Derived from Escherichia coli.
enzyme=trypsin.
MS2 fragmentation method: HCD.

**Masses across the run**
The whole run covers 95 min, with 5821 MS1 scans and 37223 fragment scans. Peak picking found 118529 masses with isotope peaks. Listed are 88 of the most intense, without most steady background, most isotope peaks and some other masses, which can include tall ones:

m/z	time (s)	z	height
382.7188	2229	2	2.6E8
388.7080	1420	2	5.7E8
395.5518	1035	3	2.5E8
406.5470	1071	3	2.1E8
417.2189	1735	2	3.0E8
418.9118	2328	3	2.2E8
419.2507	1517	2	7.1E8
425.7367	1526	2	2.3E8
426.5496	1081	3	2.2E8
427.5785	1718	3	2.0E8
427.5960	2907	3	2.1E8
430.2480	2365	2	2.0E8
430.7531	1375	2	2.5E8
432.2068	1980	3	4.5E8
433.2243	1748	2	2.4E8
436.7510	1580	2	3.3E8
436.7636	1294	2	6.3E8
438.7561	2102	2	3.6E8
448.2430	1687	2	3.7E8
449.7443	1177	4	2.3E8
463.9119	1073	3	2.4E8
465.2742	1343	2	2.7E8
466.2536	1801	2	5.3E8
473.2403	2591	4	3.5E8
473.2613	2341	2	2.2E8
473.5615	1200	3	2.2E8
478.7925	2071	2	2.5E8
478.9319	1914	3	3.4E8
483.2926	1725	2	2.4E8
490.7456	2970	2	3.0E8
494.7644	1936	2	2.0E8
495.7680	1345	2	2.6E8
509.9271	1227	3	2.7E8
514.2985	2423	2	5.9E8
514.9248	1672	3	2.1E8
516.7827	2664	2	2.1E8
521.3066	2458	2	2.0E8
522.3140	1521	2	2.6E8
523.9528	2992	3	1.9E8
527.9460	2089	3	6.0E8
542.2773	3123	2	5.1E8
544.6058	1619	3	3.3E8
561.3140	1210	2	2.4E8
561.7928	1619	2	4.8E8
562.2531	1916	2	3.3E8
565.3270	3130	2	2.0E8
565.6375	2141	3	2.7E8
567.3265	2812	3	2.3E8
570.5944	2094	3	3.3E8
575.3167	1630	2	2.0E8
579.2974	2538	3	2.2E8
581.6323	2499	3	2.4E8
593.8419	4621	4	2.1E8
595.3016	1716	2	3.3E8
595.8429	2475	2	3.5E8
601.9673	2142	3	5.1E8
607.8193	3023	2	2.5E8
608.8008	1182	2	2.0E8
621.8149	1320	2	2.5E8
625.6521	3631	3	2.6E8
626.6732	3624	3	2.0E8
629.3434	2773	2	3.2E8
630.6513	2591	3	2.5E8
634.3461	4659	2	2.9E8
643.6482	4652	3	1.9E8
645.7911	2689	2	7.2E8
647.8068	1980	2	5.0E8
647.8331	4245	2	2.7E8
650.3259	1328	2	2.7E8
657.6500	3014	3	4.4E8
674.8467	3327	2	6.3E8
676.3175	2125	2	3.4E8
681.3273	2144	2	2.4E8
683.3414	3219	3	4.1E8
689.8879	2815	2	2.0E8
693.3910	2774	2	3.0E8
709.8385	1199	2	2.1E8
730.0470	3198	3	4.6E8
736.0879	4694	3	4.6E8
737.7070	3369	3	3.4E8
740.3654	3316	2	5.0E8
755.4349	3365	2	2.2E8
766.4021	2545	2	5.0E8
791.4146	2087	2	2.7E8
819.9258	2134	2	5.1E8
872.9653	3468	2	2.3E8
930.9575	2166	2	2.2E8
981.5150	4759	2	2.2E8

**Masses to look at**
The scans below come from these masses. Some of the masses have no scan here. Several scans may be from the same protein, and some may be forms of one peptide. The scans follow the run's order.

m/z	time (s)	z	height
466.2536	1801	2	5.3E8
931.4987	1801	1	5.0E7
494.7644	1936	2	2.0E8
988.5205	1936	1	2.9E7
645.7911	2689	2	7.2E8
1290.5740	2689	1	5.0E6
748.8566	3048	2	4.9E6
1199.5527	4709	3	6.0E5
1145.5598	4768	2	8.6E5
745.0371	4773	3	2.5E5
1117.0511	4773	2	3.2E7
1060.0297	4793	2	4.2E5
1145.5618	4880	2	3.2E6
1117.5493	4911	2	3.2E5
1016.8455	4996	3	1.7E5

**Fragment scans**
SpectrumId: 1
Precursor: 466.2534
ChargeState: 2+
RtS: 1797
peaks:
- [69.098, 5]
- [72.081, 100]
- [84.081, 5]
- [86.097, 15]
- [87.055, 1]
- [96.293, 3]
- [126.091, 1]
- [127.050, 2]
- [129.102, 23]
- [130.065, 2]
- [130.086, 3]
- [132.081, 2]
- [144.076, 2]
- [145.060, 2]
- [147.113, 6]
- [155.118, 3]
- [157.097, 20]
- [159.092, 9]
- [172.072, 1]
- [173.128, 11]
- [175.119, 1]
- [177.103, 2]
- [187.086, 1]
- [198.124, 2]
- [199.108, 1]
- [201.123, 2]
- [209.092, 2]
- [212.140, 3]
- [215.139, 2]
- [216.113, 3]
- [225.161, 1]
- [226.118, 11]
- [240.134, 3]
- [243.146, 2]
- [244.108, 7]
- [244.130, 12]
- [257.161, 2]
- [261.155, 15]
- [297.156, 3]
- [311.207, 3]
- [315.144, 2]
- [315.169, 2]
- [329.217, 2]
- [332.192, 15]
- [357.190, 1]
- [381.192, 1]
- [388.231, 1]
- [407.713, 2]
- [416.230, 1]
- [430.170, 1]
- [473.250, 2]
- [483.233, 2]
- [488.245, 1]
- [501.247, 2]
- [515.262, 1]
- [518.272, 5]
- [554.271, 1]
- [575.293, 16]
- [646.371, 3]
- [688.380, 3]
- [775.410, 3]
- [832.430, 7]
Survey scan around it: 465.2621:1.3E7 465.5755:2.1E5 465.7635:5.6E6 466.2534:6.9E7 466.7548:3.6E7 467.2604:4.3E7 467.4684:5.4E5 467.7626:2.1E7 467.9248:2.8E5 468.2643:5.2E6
Possible sequences:
#1 VGSLGWANK (confidence 99%)
Source protein: Outer membrane porin C (ompC, Q8XE41)
Interpreted peaks:
72.08	imm. V
84.08	imm. K-NH3
86.10	imm. L/I
87.06	imm. N
127.05	GS-H2O internal
129.10	a(2)
130.09	y(1)-NH3
145.06	GS internal
147.11	y(1)
157.10	b(2)
159.09	imm. W
173.13	SL-CO internal
201.12	SL internal
216.11	GW-CO internal
226.12	b(3)-H2O
243.15	y(2)-H2O
244.11	GW internal
244.13	b(3)
261.16	y(2)
315.14	GWA internal
315.17	y(3)-NH3
332.19	y(3)
357.19	LGW internal
407.71	y(8)-H2O^2
501.25	y(4)-NH3
518.27	y(4)
575.29	y(5)
688.38	y(6)
775.41	y(7)
832.43	y(8)

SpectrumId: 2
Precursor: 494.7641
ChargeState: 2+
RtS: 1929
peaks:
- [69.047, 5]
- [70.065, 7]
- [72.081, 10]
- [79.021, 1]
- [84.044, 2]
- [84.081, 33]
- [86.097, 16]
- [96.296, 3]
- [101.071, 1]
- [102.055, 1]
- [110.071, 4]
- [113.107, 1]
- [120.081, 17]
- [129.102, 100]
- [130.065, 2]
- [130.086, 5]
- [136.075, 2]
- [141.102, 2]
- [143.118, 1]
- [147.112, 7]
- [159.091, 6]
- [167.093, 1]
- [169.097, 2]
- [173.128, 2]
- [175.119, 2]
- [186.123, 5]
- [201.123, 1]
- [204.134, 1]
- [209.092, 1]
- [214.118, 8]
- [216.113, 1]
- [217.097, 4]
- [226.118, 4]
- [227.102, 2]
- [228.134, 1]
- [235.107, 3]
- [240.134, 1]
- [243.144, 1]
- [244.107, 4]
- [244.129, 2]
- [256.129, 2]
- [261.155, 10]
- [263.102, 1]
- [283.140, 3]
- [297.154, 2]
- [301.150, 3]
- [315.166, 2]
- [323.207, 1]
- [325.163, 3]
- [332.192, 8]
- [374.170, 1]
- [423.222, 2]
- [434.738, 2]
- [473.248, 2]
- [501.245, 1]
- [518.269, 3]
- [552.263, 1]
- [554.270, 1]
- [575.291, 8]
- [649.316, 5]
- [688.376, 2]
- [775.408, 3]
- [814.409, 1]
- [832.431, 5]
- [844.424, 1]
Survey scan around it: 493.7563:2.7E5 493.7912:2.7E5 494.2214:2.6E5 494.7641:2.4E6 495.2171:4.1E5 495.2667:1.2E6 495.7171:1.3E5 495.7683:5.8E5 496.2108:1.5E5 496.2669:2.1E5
Compared with scan 1, the neutral mass is about 57.02 Da heavier. Recurring here: that scan's y(1), y(2), y(3), y(4), y(5), y(6), y(7) and y(8). Shifted by that mass: scan 1's b(2) to 214.12, b(3) to 301.15.
Possible sequences:
#1 (+57.02)-VGSLGWANK (confidence 90%)
Source protein: Outer membrane porin C (ompC, Q8XE41)
Interpreted peaks:
72.08	imm. V
84.08	imm. K-NH3
86.10	imm. L/I
129.10	a(1)
130.09	y(1)-NH3
147.11	y(1)
159.09	imm. W
173.13	SL-CO internal
186.12	a(2)
201.12	SL internal
214.12	b(2)
216.11	GW-CO internal
243.14	y(2)-H2O
244.11	GW internal
244.13	y(2)-NH3
261.16	y(2)
283.14	b(3)-H2O
301.15	b(3)
315.17	y(3)-NH3
332.19	y(3)
501.25	y(4)-NH3
518.27	y(4)
575.29	y(5)
688.38	y(6)
775.41	y(7)
832.43	y(8)

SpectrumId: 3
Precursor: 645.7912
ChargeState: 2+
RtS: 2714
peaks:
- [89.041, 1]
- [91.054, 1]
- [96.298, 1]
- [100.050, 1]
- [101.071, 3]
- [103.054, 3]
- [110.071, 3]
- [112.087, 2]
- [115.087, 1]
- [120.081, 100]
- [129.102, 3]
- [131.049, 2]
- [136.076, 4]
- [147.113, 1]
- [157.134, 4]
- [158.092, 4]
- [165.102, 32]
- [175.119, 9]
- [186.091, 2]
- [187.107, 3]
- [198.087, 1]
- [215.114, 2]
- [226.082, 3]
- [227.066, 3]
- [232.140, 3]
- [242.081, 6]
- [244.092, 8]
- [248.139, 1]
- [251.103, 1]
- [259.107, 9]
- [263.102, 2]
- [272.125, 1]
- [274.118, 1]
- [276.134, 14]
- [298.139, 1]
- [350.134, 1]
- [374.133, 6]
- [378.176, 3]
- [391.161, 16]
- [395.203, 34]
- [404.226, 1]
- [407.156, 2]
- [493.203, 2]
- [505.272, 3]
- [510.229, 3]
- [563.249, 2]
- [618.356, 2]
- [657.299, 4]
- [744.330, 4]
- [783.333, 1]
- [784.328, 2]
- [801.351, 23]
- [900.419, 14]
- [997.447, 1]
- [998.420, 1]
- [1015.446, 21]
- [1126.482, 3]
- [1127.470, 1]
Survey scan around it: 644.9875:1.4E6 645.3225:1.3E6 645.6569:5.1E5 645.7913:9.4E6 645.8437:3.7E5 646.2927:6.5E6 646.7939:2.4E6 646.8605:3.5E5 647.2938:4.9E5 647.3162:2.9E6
Possible sequences:
#1 FQDVGSFDYGR (confidence 99%)
Source protein: Outer membrane porin C (ompC, Q8XE41)
Interpreted peaks:
101.07	imm. Q
112.09	imm. R-NH3
120.08	imm. F
136.08	imm. Y
158.09	y(1)-NH3
175.12	y(1)
215.11	y(2)-NH3
232.14	y(2)
244.09	QD internal
248.14	a(2)
259.11	b(2)-NH3
263.10	FD internal
272.13	DVG internal
276.13	b(2)
350.13	SFD internal
374.13	b(3)-NH3
378.18	y(3)-NH3
391.16	b(3)
395.20	y(3)
407.16	GSFD internal
493.20	y(4)-NH3
510.23	y(4)
563.25	y(10)-H2O^2
657.30	y(5)
744.33	y(6)
783.33	y(7)-H2O
784.33	y(7)-NH3
801.35	y(7)
900.42	y(8)
998.42	y(9)-NH3
1015.45	y(9)
1126.48	y(10)-NH3

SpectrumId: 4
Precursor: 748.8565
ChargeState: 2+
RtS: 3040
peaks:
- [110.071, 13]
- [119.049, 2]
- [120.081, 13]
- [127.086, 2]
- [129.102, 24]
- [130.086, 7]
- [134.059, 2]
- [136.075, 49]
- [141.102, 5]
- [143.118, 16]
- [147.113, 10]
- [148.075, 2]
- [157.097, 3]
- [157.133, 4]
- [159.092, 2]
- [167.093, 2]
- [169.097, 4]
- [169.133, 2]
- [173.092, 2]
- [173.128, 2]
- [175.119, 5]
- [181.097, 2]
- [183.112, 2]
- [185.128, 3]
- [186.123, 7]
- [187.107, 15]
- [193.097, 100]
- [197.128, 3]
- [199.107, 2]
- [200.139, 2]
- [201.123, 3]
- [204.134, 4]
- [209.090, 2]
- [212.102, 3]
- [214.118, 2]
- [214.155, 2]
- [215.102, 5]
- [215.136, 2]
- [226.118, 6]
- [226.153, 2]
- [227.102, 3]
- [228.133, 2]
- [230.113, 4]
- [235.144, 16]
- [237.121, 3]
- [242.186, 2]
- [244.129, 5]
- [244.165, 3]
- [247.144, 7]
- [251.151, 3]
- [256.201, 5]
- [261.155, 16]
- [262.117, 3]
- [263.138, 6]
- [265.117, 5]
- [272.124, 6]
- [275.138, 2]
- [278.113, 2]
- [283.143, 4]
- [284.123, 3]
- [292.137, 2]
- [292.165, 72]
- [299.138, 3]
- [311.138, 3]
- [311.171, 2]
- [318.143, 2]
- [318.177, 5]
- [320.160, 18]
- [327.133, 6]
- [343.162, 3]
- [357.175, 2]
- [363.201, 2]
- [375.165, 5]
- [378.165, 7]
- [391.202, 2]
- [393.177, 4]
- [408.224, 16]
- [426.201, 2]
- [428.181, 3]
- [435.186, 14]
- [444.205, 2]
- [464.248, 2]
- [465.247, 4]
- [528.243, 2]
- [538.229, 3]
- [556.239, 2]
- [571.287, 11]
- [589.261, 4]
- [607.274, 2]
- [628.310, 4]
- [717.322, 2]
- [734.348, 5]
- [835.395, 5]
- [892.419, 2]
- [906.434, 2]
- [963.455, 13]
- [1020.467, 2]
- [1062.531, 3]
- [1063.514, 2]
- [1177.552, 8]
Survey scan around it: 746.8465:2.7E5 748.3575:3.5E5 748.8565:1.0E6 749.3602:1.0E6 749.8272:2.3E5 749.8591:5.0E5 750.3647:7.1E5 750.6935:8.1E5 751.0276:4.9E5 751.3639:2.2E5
Possible sequences:
#1 (+57.02)-YVDVGATYYFNK (confidence 75%)
#2 another sequence or form (confidence 25%)
Source protein: Outer membrane porin C (ompC, Q8XE41) (or a close relative), if the peptide is right
Interpreted peaks:
120.08	imm. F
129.10	y(1)-H2O
130.09	y(1)-NH3
136.08	imm. Y
147.11	y(1)
157.10	VG internal
173.09	AT internal
187.11	VD-CO internal
193.10	a(1)
212.10	GAT-H2O internal
215.10	VD internal
228.13	VGA internal
230.11	GAT internal
237.12	TY-CO internal
244.13	y(2)-NH3
261.16	y(2)
262.12	FN internal
265.12	TY internal
272.12	DVG internal
283.14	YF-CO internal
292.17	a(2)
299.14	YY-CO internal
311.14	YF internal
320.16	b(2)
327.13	YY internal
343.16	DVGA internal
393.18	GATY internal
408.22	y(3)
428.18	TYY internal
435.19	b(3)
571.29	y(4)
717.32	y(5)-NH3
734.35	y(5)
835.40	y(6)
906.43	y(7)
963.46	y(8)
1062.53	y(9)
1177.55	y(10)

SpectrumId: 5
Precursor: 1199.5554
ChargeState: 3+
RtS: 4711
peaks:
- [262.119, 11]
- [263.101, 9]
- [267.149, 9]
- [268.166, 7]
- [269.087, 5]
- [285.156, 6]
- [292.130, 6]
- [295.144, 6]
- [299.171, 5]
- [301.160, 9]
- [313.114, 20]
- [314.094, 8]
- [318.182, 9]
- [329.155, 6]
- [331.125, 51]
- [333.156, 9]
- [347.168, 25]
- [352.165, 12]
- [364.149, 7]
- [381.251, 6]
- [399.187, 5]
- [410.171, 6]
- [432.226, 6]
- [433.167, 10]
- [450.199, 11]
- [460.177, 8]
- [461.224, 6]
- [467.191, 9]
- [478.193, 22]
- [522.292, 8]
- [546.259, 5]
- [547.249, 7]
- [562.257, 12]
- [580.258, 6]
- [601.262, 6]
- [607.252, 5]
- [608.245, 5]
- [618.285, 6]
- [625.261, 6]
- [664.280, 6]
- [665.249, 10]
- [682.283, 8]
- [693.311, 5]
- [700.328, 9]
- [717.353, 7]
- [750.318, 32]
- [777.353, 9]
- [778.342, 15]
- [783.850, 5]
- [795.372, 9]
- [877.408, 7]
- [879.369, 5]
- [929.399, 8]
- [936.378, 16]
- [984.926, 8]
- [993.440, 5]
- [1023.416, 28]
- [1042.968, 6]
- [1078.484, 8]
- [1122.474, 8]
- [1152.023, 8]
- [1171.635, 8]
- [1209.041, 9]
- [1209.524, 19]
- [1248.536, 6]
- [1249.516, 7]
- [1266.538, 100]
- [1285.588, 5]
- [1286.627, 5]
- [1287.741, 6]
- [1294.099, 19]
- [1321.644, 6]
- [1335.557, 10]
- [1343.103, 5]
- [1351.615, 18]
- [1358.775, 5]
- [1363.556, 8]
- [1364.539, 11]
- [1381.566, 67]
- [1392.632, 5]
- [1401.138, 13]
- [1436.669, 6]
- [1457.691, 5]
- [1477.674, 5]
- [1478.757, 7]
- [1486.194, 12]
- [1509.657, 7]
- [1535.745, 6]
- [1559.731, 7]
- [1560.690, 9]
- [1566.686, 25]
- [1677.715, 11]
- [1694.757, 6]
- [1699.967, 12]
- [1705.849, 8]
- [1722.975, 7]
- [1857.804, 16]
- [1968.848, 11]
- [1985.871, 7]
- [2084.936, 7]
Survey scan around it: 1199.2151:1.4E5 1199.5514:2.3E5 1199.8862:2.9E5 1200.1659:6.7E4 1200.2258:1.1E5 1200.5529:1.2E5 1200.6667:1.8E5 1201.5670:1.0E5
Possible sequences:
#1 NTDFFGLVDGLNFAVQYQGKNGSVSGEGMTNN(+0.98)GR via the M+2 peak (confidence 85%)
#2 NTDFFGLVDGLNFAVQYQGKNGSVSGEGMTN(+0.98)NGR via the M+2 peak (confidence 5%)
Source protein: Outer membrane porin C (ompC, Q8XE41)
Interpreted peaks, assuming the first:
262.12	NF internal
263.10	DF internal
267.15	FF-CO internal
285.16	GLN internal
292.13	QY internal
295.14	FF internal
299.17	AVQ internal
313.11	b(3)-H2O
314.09	b(3)-NH3
318.18	FGL internal
329.16	y(3)-H2O
331.13	b(3)
333.16	NFA internal
347.17	y(3)
352.17	FFG internal
364.15	TDF internal
410.17	DFF internal
432.23	GLNF internal
450.20	a(4)
467.19	DFFG internal
478.19	b(4)
562.26	y(5)
607.25	b(5)-H2O
625.26	b(5)
682.28	b(6)
750.32	y(7)
777.35	b(7)-H2O
778.34	b(7)-NH3
795.37	b(7)
877.41	b(8)-NH3
879.37	y(8)
936.38	y(9)
1023.42	y(10)
1122.47	y(11)
1209.52	y(12)
1248.54	y(13)-H2O
1249.52	y(13)-NH3
1266.54	y(13)
1286.63	b(24)^2
1363.56	y(14)-NH3

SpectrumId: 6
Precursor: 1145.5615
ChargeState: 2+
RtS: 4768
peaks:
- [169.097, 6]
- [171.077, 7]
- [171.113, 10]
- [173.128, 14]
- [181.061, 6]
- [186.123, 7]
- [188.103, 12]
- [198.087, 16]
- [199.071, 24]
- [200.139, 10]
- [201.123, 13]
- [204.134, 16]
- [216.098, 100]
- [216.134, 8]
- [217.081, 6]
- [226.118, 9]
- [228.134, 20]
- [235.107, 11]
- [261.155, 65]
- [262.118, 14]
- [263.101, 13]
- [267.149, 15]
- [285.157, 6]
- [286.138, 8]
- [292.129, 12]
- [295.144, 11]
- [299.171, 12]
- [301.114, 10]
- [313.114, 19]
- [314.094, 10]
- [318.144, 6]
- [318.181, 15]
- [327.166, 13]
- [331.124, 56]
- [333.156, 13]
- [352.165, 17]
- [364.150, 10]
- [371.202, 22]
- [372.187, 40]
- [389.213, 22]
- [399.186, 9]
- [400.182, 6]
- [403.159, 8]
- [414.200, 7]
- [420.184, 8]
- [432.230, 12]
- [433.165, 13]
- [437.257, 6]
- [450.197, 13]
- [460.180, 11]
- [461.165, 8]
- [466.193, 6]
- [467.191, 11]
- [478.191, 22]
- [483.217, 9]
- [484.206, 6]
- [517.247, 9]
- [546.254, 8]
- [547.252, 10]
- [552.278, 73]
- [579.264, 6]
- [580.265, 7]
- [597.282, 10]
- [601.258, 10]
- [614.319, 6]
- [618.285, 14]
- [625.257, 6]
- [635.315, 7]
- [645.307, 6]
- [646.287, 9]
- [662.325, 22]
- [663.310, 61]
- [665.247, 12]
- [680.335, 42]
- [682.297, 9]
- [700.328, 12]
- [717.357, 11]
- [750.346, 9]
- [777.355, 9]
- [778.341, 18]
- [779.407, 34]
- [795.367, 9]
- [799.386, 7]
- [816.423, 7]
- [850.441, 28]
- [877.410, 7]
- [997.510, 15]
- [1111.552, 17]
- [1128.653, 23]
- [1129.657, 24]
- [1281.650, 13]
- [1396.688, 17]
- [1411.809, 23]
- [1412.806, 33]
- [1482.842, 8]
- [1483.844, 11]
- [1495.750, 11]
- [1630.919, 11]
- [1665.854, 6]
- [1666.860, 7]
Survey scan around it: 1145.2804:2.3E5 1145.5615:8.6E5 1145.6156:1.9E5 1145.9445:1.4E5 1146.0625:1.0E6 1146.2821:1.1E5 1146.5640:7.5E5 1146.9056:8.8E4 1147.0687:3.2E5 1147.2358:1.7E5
Possible sequences: not identified

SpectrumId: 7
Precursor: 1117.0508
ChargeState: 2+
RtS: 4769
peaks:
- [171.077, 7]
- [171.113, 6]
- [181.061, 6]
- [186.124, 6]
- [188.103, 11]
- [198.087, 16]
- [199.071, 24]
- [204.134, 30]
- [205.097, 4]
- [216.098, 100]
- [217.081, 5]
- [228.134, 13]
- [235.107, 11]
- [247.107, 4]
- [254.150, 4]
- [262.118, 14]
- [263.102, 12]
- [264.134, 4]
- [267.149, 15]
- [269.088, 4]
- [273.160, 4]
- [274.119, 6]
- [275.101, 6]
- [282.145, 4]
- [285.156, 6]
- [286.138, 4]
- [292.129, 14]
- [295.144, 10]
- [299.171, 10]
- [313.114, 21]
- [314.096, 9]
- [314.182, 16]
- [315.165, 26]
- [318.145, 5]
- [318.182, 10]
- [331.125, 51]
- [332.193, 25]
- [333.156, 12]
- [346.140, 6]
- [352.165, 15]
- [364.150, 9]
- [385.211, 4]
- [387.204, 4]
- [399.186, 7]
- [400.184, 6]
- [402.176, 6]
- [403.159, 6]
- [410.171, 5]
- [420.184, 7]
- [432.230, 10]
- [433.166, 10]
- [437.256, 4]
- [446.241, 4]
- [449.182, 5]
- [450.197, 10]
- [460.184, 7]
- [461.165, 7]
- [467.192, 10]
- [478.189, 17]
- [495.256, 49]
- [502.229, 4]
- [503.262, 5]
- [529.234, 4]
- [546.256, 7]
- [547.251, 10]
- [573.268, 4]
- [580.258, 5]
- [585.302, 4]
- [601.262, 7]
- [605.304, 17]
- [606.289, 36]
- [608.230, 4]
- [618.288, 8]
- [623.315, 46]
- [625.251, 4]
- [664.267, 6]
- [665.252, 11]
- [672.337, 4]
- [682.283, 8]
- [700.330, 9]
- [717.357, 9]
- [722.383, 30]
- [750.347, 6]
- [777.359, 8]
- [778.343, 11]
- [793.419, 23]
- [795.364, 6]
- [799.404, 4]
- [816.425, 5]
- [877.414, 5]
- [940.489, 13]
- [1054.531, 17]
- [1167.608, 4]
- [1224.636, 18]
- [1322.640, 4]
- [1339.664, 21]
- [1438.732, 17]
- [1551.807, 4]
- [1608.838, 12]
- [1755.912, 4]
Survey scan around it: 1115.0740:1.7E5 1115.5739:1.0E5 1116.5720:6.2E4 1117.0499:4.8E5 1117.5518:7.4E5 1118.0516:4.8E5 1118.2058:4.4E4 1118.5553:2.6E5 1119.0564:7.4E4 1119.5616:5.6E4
Possible sequences:
#1 NTDFFGLVDGLNFAVQYQGK (confidence 99%)
Source protein: Outer membrane porin C (ompC, Q8XE41)
Interpreted peaks:
171.11	GL internal
186.12	y(2)-H2O
188.10	a(2)
198.09	b(2)-H2O
199.07	b(2)-NH3
204.13	y(2)
205.10	FG internal
216.10	b(2)
217.08	TD internal
228.13	LN internal
235.11	DF-CO internal
262.12	NF internal
263.10	DF internal
264.13	QY-CO internal
267.15	FF-CO internal
285.16	GLN internal
286.14	DGL internal
292.13	QY internal
295.14	FF internal
299.17	AVQ internal
313.11	b(3)-H2O
314.10	b(3)-NH3
314.18	y(3)-H2O
315.17	y(3)-NH3
318.18	FGL internal
331.13	b(3)
332.19	y(3)
333.16	NFA internal
346.14	TDF-H2O internal
352.17	FFG internal
364.15	TDF internal
385.21	GLVD internal
400.18	DGLN internal
410.17	DFF internal
420.18	QYQ internal
446.24	LNFA internal
450.20	a(4)
460.18	b(4)-H2O
461.17	b(4)-NH3
467.19	DFFG internal
478.19	b(4)
495.26	y(4)
606.29	y(5)-NH3
608.23	b(5)-NH3
623.32	y(5)
664.27	b(6)-H2O
665.25	b(6)-NH3
682.28	b(6)
722.38	y(6)
777.36	b(7)-H2O
778.34	b(7)-NH3
793.42	y(7)
795.36	b(7)
877.41	b(8)-NH3
940.49	y(8)
1054.53	y(9)
1167.61	y(10)
1224.64	y(11)
1322.64	y(12)-NH3
1339.66	y(12)
1438.73	y(13)
1551.81	y(14)
1608.84	y(15)
1755.91	y(16)

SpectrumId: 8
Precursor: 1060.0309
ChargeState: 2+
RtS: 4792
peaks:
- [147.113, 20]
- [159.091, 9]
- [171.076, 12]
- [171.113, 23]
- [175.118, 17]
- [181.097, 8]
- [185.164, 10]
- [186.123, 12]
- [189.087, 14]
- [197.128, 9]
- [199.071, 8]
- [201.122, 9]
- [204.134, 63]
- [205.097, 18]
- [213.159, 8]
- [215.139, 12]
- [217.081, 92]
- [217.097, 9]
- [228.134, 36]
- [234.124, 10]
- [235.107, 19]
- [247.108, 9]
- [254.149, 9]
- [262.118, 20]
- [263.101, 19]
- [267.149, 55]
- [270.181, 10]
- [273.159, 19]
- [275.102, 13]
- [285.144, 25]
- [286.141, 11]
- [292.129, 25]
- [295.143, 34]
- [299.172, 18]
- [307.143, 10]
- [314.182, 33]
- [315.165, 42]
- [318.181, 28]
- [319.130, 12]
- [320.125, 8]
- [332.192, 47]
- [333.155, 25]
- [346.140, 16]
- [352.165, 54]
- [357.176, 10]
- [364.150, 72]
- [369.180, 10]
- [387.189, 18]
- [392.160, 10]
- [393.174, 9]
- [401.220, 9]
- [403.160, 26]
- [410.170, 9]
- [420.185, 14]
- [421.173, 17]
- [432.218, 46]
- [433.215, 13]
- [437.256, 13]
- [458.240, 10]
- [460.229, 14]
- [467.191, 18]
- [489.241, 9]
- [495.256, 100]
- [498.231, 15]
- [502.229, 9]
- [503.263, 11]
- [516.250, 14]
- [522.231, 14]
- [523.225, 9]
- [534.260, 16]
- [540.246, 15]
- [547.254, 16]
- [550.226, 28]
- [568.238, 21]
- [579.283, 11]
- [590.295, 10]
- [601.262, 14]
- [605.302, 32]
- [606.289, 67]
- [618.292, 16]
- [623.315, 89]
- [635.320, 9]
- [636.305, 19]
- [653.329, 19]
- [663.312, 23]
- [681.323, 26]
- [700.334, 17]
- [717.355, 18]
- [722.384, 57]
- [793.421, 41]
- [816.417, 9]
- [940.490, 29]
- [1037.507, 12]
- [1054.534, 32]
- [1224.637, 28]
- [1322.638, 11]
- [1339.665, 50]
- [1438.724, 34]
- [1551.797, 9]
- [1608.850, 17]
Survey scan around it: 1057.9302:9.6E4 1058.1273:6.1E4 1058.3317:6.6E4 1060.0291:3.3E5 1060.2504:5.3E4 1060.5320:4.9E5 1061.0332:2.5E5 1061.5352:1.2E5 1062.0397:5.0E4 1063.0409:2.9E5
Relative to scan 7, this peptide measures about 114.04 Da lighter. Shared peaks include scan 7's y(6), y(7), y(8), y(9), y(11), y(12), y(13) and y(15). Moved by the same mass: scan 7's b(3) to 217.08 (b(2) here), b(4) to 364.15 (b(3) here), b(6) to 568.24 (b(5) here), b(7) to 681.32 (b(6) here).
Possible sequences:
#1 TDFFGLVDGLNFAVQYQGK (confidence 99%)
Source protein: Outer membrane porin C (ompC, Q8XE41)
Interpreted peaks:
147.11	y(1)
171.11	GL internal
185.16	LV-CO internal
186.12	y(2)-H2O
189.09	a(2)
199.07	b(2)-H2O
204.13	y(2)
205.10	FG internal
213.16	LV internal
217.08	b(2)
228.13	LN internal
234.12	NF-CO internal
235.11	DF-CO internal
262.12	NF internal
263.10	DF internal
267.15	FF-CO internal
270.18	GLV internal
286.14	DGL internal
292.13	QY internal
295.14	FF internal
299.17	AVQ internal
314.18	y(3)-H2O
315.17	y(3)-NH3
318.18	FGL internal
332.19	y(3)
333.16	NFA internal
346.14	b(3)-H2O
352.17	FFG internal
364.15	b(3)
410.17	DFF internal
420.19	QYQ internal
467.19	DFFG internal
495.26	y(4)
540.25	a(5)
550.23	b(5)-H2O
568.24	b(5)
606.29	y(5)-NH3
623.32	y(5)
653.33	a(6)
663.31	b(6)-H2O
681.32	b(6)
722.38	y(6)
793.42	y(7)
940.49	y(8)
1037.51	y(9)-NH3
1054.53	y(9)
1224.64	y(11)
1322.64	y(12)-NH3
1339.67	y(12)
1438.72	y(13)
1608.85	y(15)

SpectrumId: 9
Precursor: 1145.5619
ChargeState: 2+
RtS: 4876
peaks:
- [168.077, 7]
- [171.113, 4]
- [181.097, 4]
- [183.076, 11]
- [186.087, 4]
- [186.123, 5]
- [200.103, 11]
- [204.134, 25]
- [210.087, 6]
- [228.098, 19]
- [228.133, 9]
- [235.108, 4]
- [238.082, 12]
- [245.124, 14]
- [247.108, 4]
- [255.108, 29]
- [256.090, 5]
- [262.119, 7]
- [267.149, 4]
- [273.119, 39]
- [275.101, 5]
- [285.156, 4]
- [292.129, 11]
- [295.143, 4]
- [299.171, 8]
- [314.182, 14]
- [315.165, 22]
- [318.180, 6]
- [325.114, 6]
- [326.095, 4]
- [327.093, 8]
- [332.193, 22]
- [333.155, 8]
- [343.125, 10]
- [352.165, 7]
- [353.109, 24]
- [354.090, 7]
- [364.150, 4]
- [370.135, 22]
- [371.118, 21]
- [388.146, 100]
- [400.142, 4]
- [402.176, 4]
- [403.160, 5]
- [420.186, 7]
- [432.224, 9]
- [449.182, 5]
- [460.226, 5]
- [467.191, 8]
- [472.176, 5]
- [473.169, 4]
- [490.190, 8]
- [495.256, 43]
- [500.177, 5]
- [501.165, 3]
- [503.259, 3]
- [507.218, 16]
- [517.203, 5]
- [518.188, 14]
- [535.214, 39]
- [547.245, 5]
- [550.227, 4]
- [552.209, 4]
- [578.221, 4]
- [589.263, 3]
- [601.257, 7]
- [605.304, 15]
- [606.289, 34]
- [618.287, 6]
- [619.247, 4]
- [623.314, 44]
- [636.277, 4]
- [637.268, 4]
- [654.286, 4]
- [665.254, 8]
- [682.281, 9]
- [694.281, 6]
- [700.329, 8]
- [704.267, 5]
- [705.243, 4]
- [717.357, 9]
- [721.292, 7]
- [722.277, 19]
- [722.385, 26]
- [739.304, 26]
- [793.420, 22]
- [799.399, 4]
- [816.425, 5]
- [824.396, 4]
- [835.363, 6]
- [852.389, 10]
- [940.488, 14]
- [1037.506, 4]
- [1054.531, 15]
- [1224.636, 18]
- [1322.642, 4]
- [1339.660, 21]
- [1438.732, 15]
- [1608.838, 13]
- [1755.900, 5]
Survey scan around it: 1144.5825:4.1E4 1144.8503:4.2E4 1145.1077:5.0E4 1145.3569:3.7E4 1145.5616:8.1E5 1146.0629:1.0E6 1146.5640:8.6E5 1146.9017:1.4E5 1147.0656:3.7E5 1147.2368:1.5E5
Relative to scan 7, this peptide measures about 57.02 Da heavier. Shared peaks include scan 7's y(7), y(8), y(9), y(11), y(12), y(13), y(15) and y(16). Moved by the same mass: scan 7's b(2) to 273.12, b(3) to 388.15, b(4) to 535.21, b(6) to 739.30, b(7) to 852.39.
Possible sequences:
#1 (+57.02)-NTDFFGLVDGLNFAVQYQGK (confidence 55%)
#2 another sequence or form (confidence 45%)
Source protein: Outer membrane porin C (ompC, Q8XE41), if the peptide is right
Interpreted peaks:
171.11	GL internal
186.09	QG internal
186.12	y(2)-H2O
204.13	y(2)
228.13	LN internal
245.12	a(2)
255.11	b(2)-H2O
256.09	b(2)-NH3
262.12	NF internal
267.15	FF-CO internal
273.12	b(2)
285.16	GLN internal
292.13	QY internal
295.14	FF internal
299.17	AVQ internal
314.18	y(3)-H2O
315.17	y(3)-NH3
318.18	FGL internal
332.19	y(3)
333.16	NFA internal
352.17	FFG internal
364.15	TDF internal
370.14	b(3)-H2O
371.12	b(3)-NH3
388.15	b(3)
420.19	QYQ internal
432.22	GLNF internal
467.19	DFFG internal
495.26	y(4)
507.22	a(4)
517.20	b(4)-H2O
518.19	b(4)-NH3
535.21	b(4)
606.29	y(5)-NH3
623.31	y(5)
654.29	a(5)
665.25	b(5)-NH3
682.28	b(5)
721.29	b(6)-H2O
722.28	b(6)-NH3
722.39	y(6)
739.30	b(6)
793.42	y(7)
824.40	a(7)
835.36	b(7)-NH3
852.39	b(7)
940.49	y(8)
1037.51	y(9)-NH3
1054.53	y(9)
1224.64	y(11)
1322.64	y(12)-NH3
1339.66	y(12)
1438.73	y(13)
1608.84	y(15)
1755.90	y(16)

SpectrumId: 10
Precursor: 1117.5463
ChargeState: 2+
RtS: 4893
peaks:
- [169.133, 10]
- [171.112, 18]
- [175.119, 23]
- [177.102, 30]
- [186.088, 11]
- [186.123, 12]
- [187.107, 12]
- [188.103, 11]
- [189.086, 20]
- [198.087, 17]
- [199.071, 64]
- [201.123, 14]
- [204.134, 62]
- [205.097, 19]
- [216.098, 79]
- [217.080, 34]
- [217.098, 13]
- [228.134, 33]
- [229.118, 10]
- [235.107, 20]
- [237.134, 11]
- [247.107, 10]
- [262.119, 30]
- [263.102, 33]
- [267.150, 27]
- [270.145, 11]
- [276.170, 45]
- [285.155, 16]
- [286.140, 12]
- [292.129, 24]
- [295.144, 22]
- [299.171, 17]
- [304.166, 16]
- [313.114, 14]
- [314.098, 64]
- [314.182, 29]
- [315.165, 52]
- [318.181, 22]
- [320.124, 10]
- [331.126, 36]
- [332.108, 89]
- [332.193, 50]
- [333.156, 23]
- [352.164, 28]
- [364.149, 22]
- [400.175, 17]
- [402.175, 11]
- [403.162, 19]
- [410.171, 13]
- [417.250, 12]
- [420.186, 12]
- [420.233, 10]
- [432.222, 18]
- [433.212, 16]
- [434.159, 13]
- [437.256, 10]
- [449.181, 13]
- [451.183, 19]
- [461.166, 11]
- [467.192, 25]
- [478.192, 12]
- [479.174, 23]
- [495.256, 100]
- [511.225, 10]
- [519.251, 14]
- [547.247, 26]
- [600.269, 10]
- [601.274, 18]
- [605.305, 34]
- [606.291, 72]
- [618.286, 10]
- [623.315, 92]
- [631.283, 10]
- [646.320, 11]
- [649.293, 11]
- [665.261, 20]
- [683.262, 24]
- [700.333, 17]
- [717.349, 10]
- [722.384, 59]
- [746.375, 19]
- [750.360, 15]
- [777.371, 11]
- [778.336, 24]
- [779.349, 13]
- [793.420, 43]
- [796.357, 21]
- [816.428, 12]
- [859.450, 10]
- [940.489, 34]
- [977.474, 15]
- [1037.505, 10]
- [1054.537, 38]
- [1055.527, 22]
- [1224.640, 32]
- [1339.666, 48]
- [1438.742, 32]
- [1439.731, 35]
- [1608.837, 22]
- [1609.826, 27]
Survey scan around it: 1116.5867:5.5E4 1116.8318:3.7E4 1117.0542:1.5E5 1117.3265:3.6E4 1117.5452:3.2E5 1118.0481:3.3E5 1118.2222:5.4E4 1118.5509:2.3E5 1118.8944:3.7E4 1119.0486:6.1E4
Compared with scan 7, this peptide measures about 0.99 Da heavier. Recurring here: that scan's y(6), y(7), y(8), y(9), y(11), y(12), y(13) and y(15). Moved by the same mass: that scan's b(3) to 332.11, b(4) to 479.17, b(6) to 683.26, b(7) to 796.36.
Possible sequences:
#1 N(+0.98)TDFFGLVDGLNFAVQYQGK (confidence 70%)
#2 NTDFFGLVDGLNFAVQYQGK via the M+1 peak (confidence 5%)
#3 another sequence or form (confidence 25%)
Source protein: Outer membrane porin C (ompC, Q8XE41), if the peptide is right
Interpreted peaks, assuming the first:
171.11	GL internal
177.10	FG-CO internal
186.09	QG internal
186.12	y(2)-H2O
187.11	y(2)-NH3
189.09	a(2)
199.07	b(2)-H2O
204.13	y(2)
205.10	FG internal
217.08	b(2)
228.13	LN internal
235.11	DF-CO internal
262.12	NF internal
263.10	DF internal
267.15	FF-CO internal
285.16	GLN internal
286.14	DGL internal
292.13	QY internal
295.14	FF internal
299.17	AVQ internal
314.10	b(3)-H2O
314.18	y(3)-H2O
315.17	y(3)-NH3
318.18	FGL internal
332.11	b(3)
332.19	y(3)
333.16	NFA internal
352.16	FFG internal
364.15	TDF internal
410.17	DFF internal
417.25	FGLV internal
420.19	QYQ internal
432.22	GLNF internal
451.18	a(4)
461.17	b(4)-H2O
467.19	DFFG internal
479.17	b(4)
495.26	y(4)
606.29	y(5)-NH3
623.32	y(5)
665.26	b(6)-H2O
683.26	b(6)
722.38	y(6)
778.34	b(7)-H2O
793.42	y(7)
796.36	b(7)
940.49	y(8)
1037.51	y(9)-NH3
1054.54	y(9)
1224.64	y(11)
1339.67	y(12)
1438.74	y(13)
1608.84	y(15)
1609.83	y(15) 13C

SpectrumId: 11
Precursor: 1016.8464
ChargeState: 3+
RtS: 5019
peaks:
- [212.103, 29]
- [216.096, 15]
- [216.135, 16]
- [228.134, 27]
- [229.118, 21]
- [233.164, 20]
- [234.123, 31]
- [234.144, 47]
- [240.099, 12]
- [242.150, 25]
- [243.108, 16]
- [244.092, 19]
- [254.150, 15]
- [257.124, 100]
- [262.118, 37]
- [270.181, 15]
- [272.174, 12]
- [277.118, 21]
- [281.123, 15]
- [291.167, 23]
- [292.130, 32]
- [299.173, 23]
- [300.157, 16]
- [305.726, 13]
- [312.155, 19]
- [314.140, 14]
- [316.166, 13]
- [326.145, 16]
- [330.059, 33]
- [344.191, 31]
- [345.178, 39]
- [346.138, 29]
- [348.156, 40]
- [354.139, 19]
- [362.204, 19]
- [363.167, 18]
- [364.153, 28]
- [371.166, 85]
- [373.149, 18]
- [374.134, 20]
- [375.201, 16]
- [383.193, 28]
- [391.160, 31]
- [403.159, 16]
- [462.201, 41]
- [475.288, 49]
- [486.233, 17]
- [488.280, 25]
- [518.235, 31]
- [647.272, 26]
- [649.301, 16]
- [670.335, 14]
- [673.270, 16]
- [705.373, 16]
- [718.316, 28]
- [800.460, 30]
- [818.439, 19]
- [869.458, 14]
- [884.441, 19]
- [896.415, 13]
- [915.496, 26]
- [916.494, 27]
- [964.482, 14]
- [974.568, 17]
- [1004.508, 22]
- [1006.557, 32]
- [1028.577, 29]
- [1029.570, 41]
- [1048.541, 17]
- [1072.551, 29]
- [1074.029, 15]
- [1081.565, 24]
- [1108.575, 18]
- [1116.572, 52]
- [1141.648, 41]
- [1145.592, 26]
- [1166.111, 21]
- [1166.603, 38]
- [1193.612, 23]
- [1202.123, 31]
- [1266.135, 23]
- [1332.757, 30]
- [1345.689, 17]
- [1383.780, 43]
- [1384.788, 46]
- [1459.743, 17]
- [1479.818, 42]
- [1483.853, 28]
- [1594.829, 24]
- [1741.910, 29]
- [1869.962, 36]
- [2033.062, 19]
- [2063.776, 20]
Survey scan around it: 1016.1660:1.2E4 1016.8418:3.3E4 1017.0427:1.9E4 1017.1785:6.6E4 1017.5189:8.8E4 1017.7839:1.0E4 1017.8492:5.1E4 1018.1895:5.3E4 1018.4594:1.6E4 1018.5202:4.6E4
Possible sequences:
#1 (+57.02)-AQNFEAVAQYQFDFGLRPSLAYLQSK (confidence 70%)
#2 another sequence or form (confidence 30%)
Source protein: Outer membrane porin C (ompC, Q8XE41), if the peptide is right
Interpreted peaks:
216.14	y(2)-H2O
234.14	y(2)
240.10	b(2)-NH3
242.15	AVA internal
257.12	b(2)
299.17	VAQ internal
300.16	EAV internal
344.19	y(3)-H2O
345.18	y(3)-NH3
348.16	FEA internal
354.14	b(3)-NH3
362.20	y(3)
363.17	AQY internal
371.17	b(3)
373.15	NFE-H2O internal
391.16	NFE internal
475.29	y(4)
518.24	b(4)
647.27	b(5)
718.32	b(6)
1006.56	y(9)
1072.55	y(18)-NH3^2
1116.57	y(19)^2
1166.11	y(20)^2
1166.60	y(20)^2 13C
1266.14	y(22)^2
1332.76	y(12)
1479.82	y(13)
1594.83	y(14)
1741.91	y(15)
1869.96	y(16)
2033.06	y(17)

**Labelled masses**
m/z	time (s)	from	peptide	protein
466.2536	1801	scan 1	VGSLGWANK	ompC
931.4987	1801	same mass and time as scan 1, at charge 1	VGSLGWANK	ompC
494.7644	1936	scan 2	(+57.02)-VGSLGWANK	ompC
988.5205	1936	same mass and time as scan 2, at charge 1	(+57.02)-VGSLGWANK	ompC
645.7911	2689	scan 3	FQDVGSFDYGR	ompC
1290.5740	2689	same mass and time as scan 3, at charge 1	FQDVGSFDYGR	ompC
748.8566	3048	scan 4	(+57.02)-YVDVGATYYFNK (uncertain)	ompC (or a close relative), if the peptide is right
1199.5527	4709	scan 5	NTDFFGLVDGLNFAVQYQGKNGSVSGEGMTNN(+0.98)GR via the M+2 peak	ompC
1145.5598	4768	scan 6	not assigned	-
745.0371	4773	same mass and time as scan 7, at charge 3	NTDFFGLVDGLNFAVQYQGK	ompC
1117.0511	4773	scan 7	NTDFFGLVDGLNFAVQYQGK	ompC
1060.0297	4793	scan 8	TDFFGLVDGLNFAVQYQGK	ompC
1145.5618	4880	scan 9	(+57.02)-NTDFFGLVDGLNFAVQYQGK (uncertain)	ompC, if the peptide is right
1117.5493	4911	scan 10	N(+0.98)TDFFGLVDGLNFAVQYQGK (uncertain)	ompC, if the peptide is right
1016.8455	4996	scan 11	(+57.02)-AQNFEAVAQYQFDFGLRPSLAYLQSK (uncertain)	ompC, if the peptide is right

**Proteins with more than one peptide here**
- Scans 1, 2, 3, 5, 7 and 8: 5 peptides of Outer membrane porin C (ompC, Q8XE41). These scans cover residues 103-113, 154-187 and 264-272 of its 367 residues. Scans 4, 9, 10 and 11 may belong here too.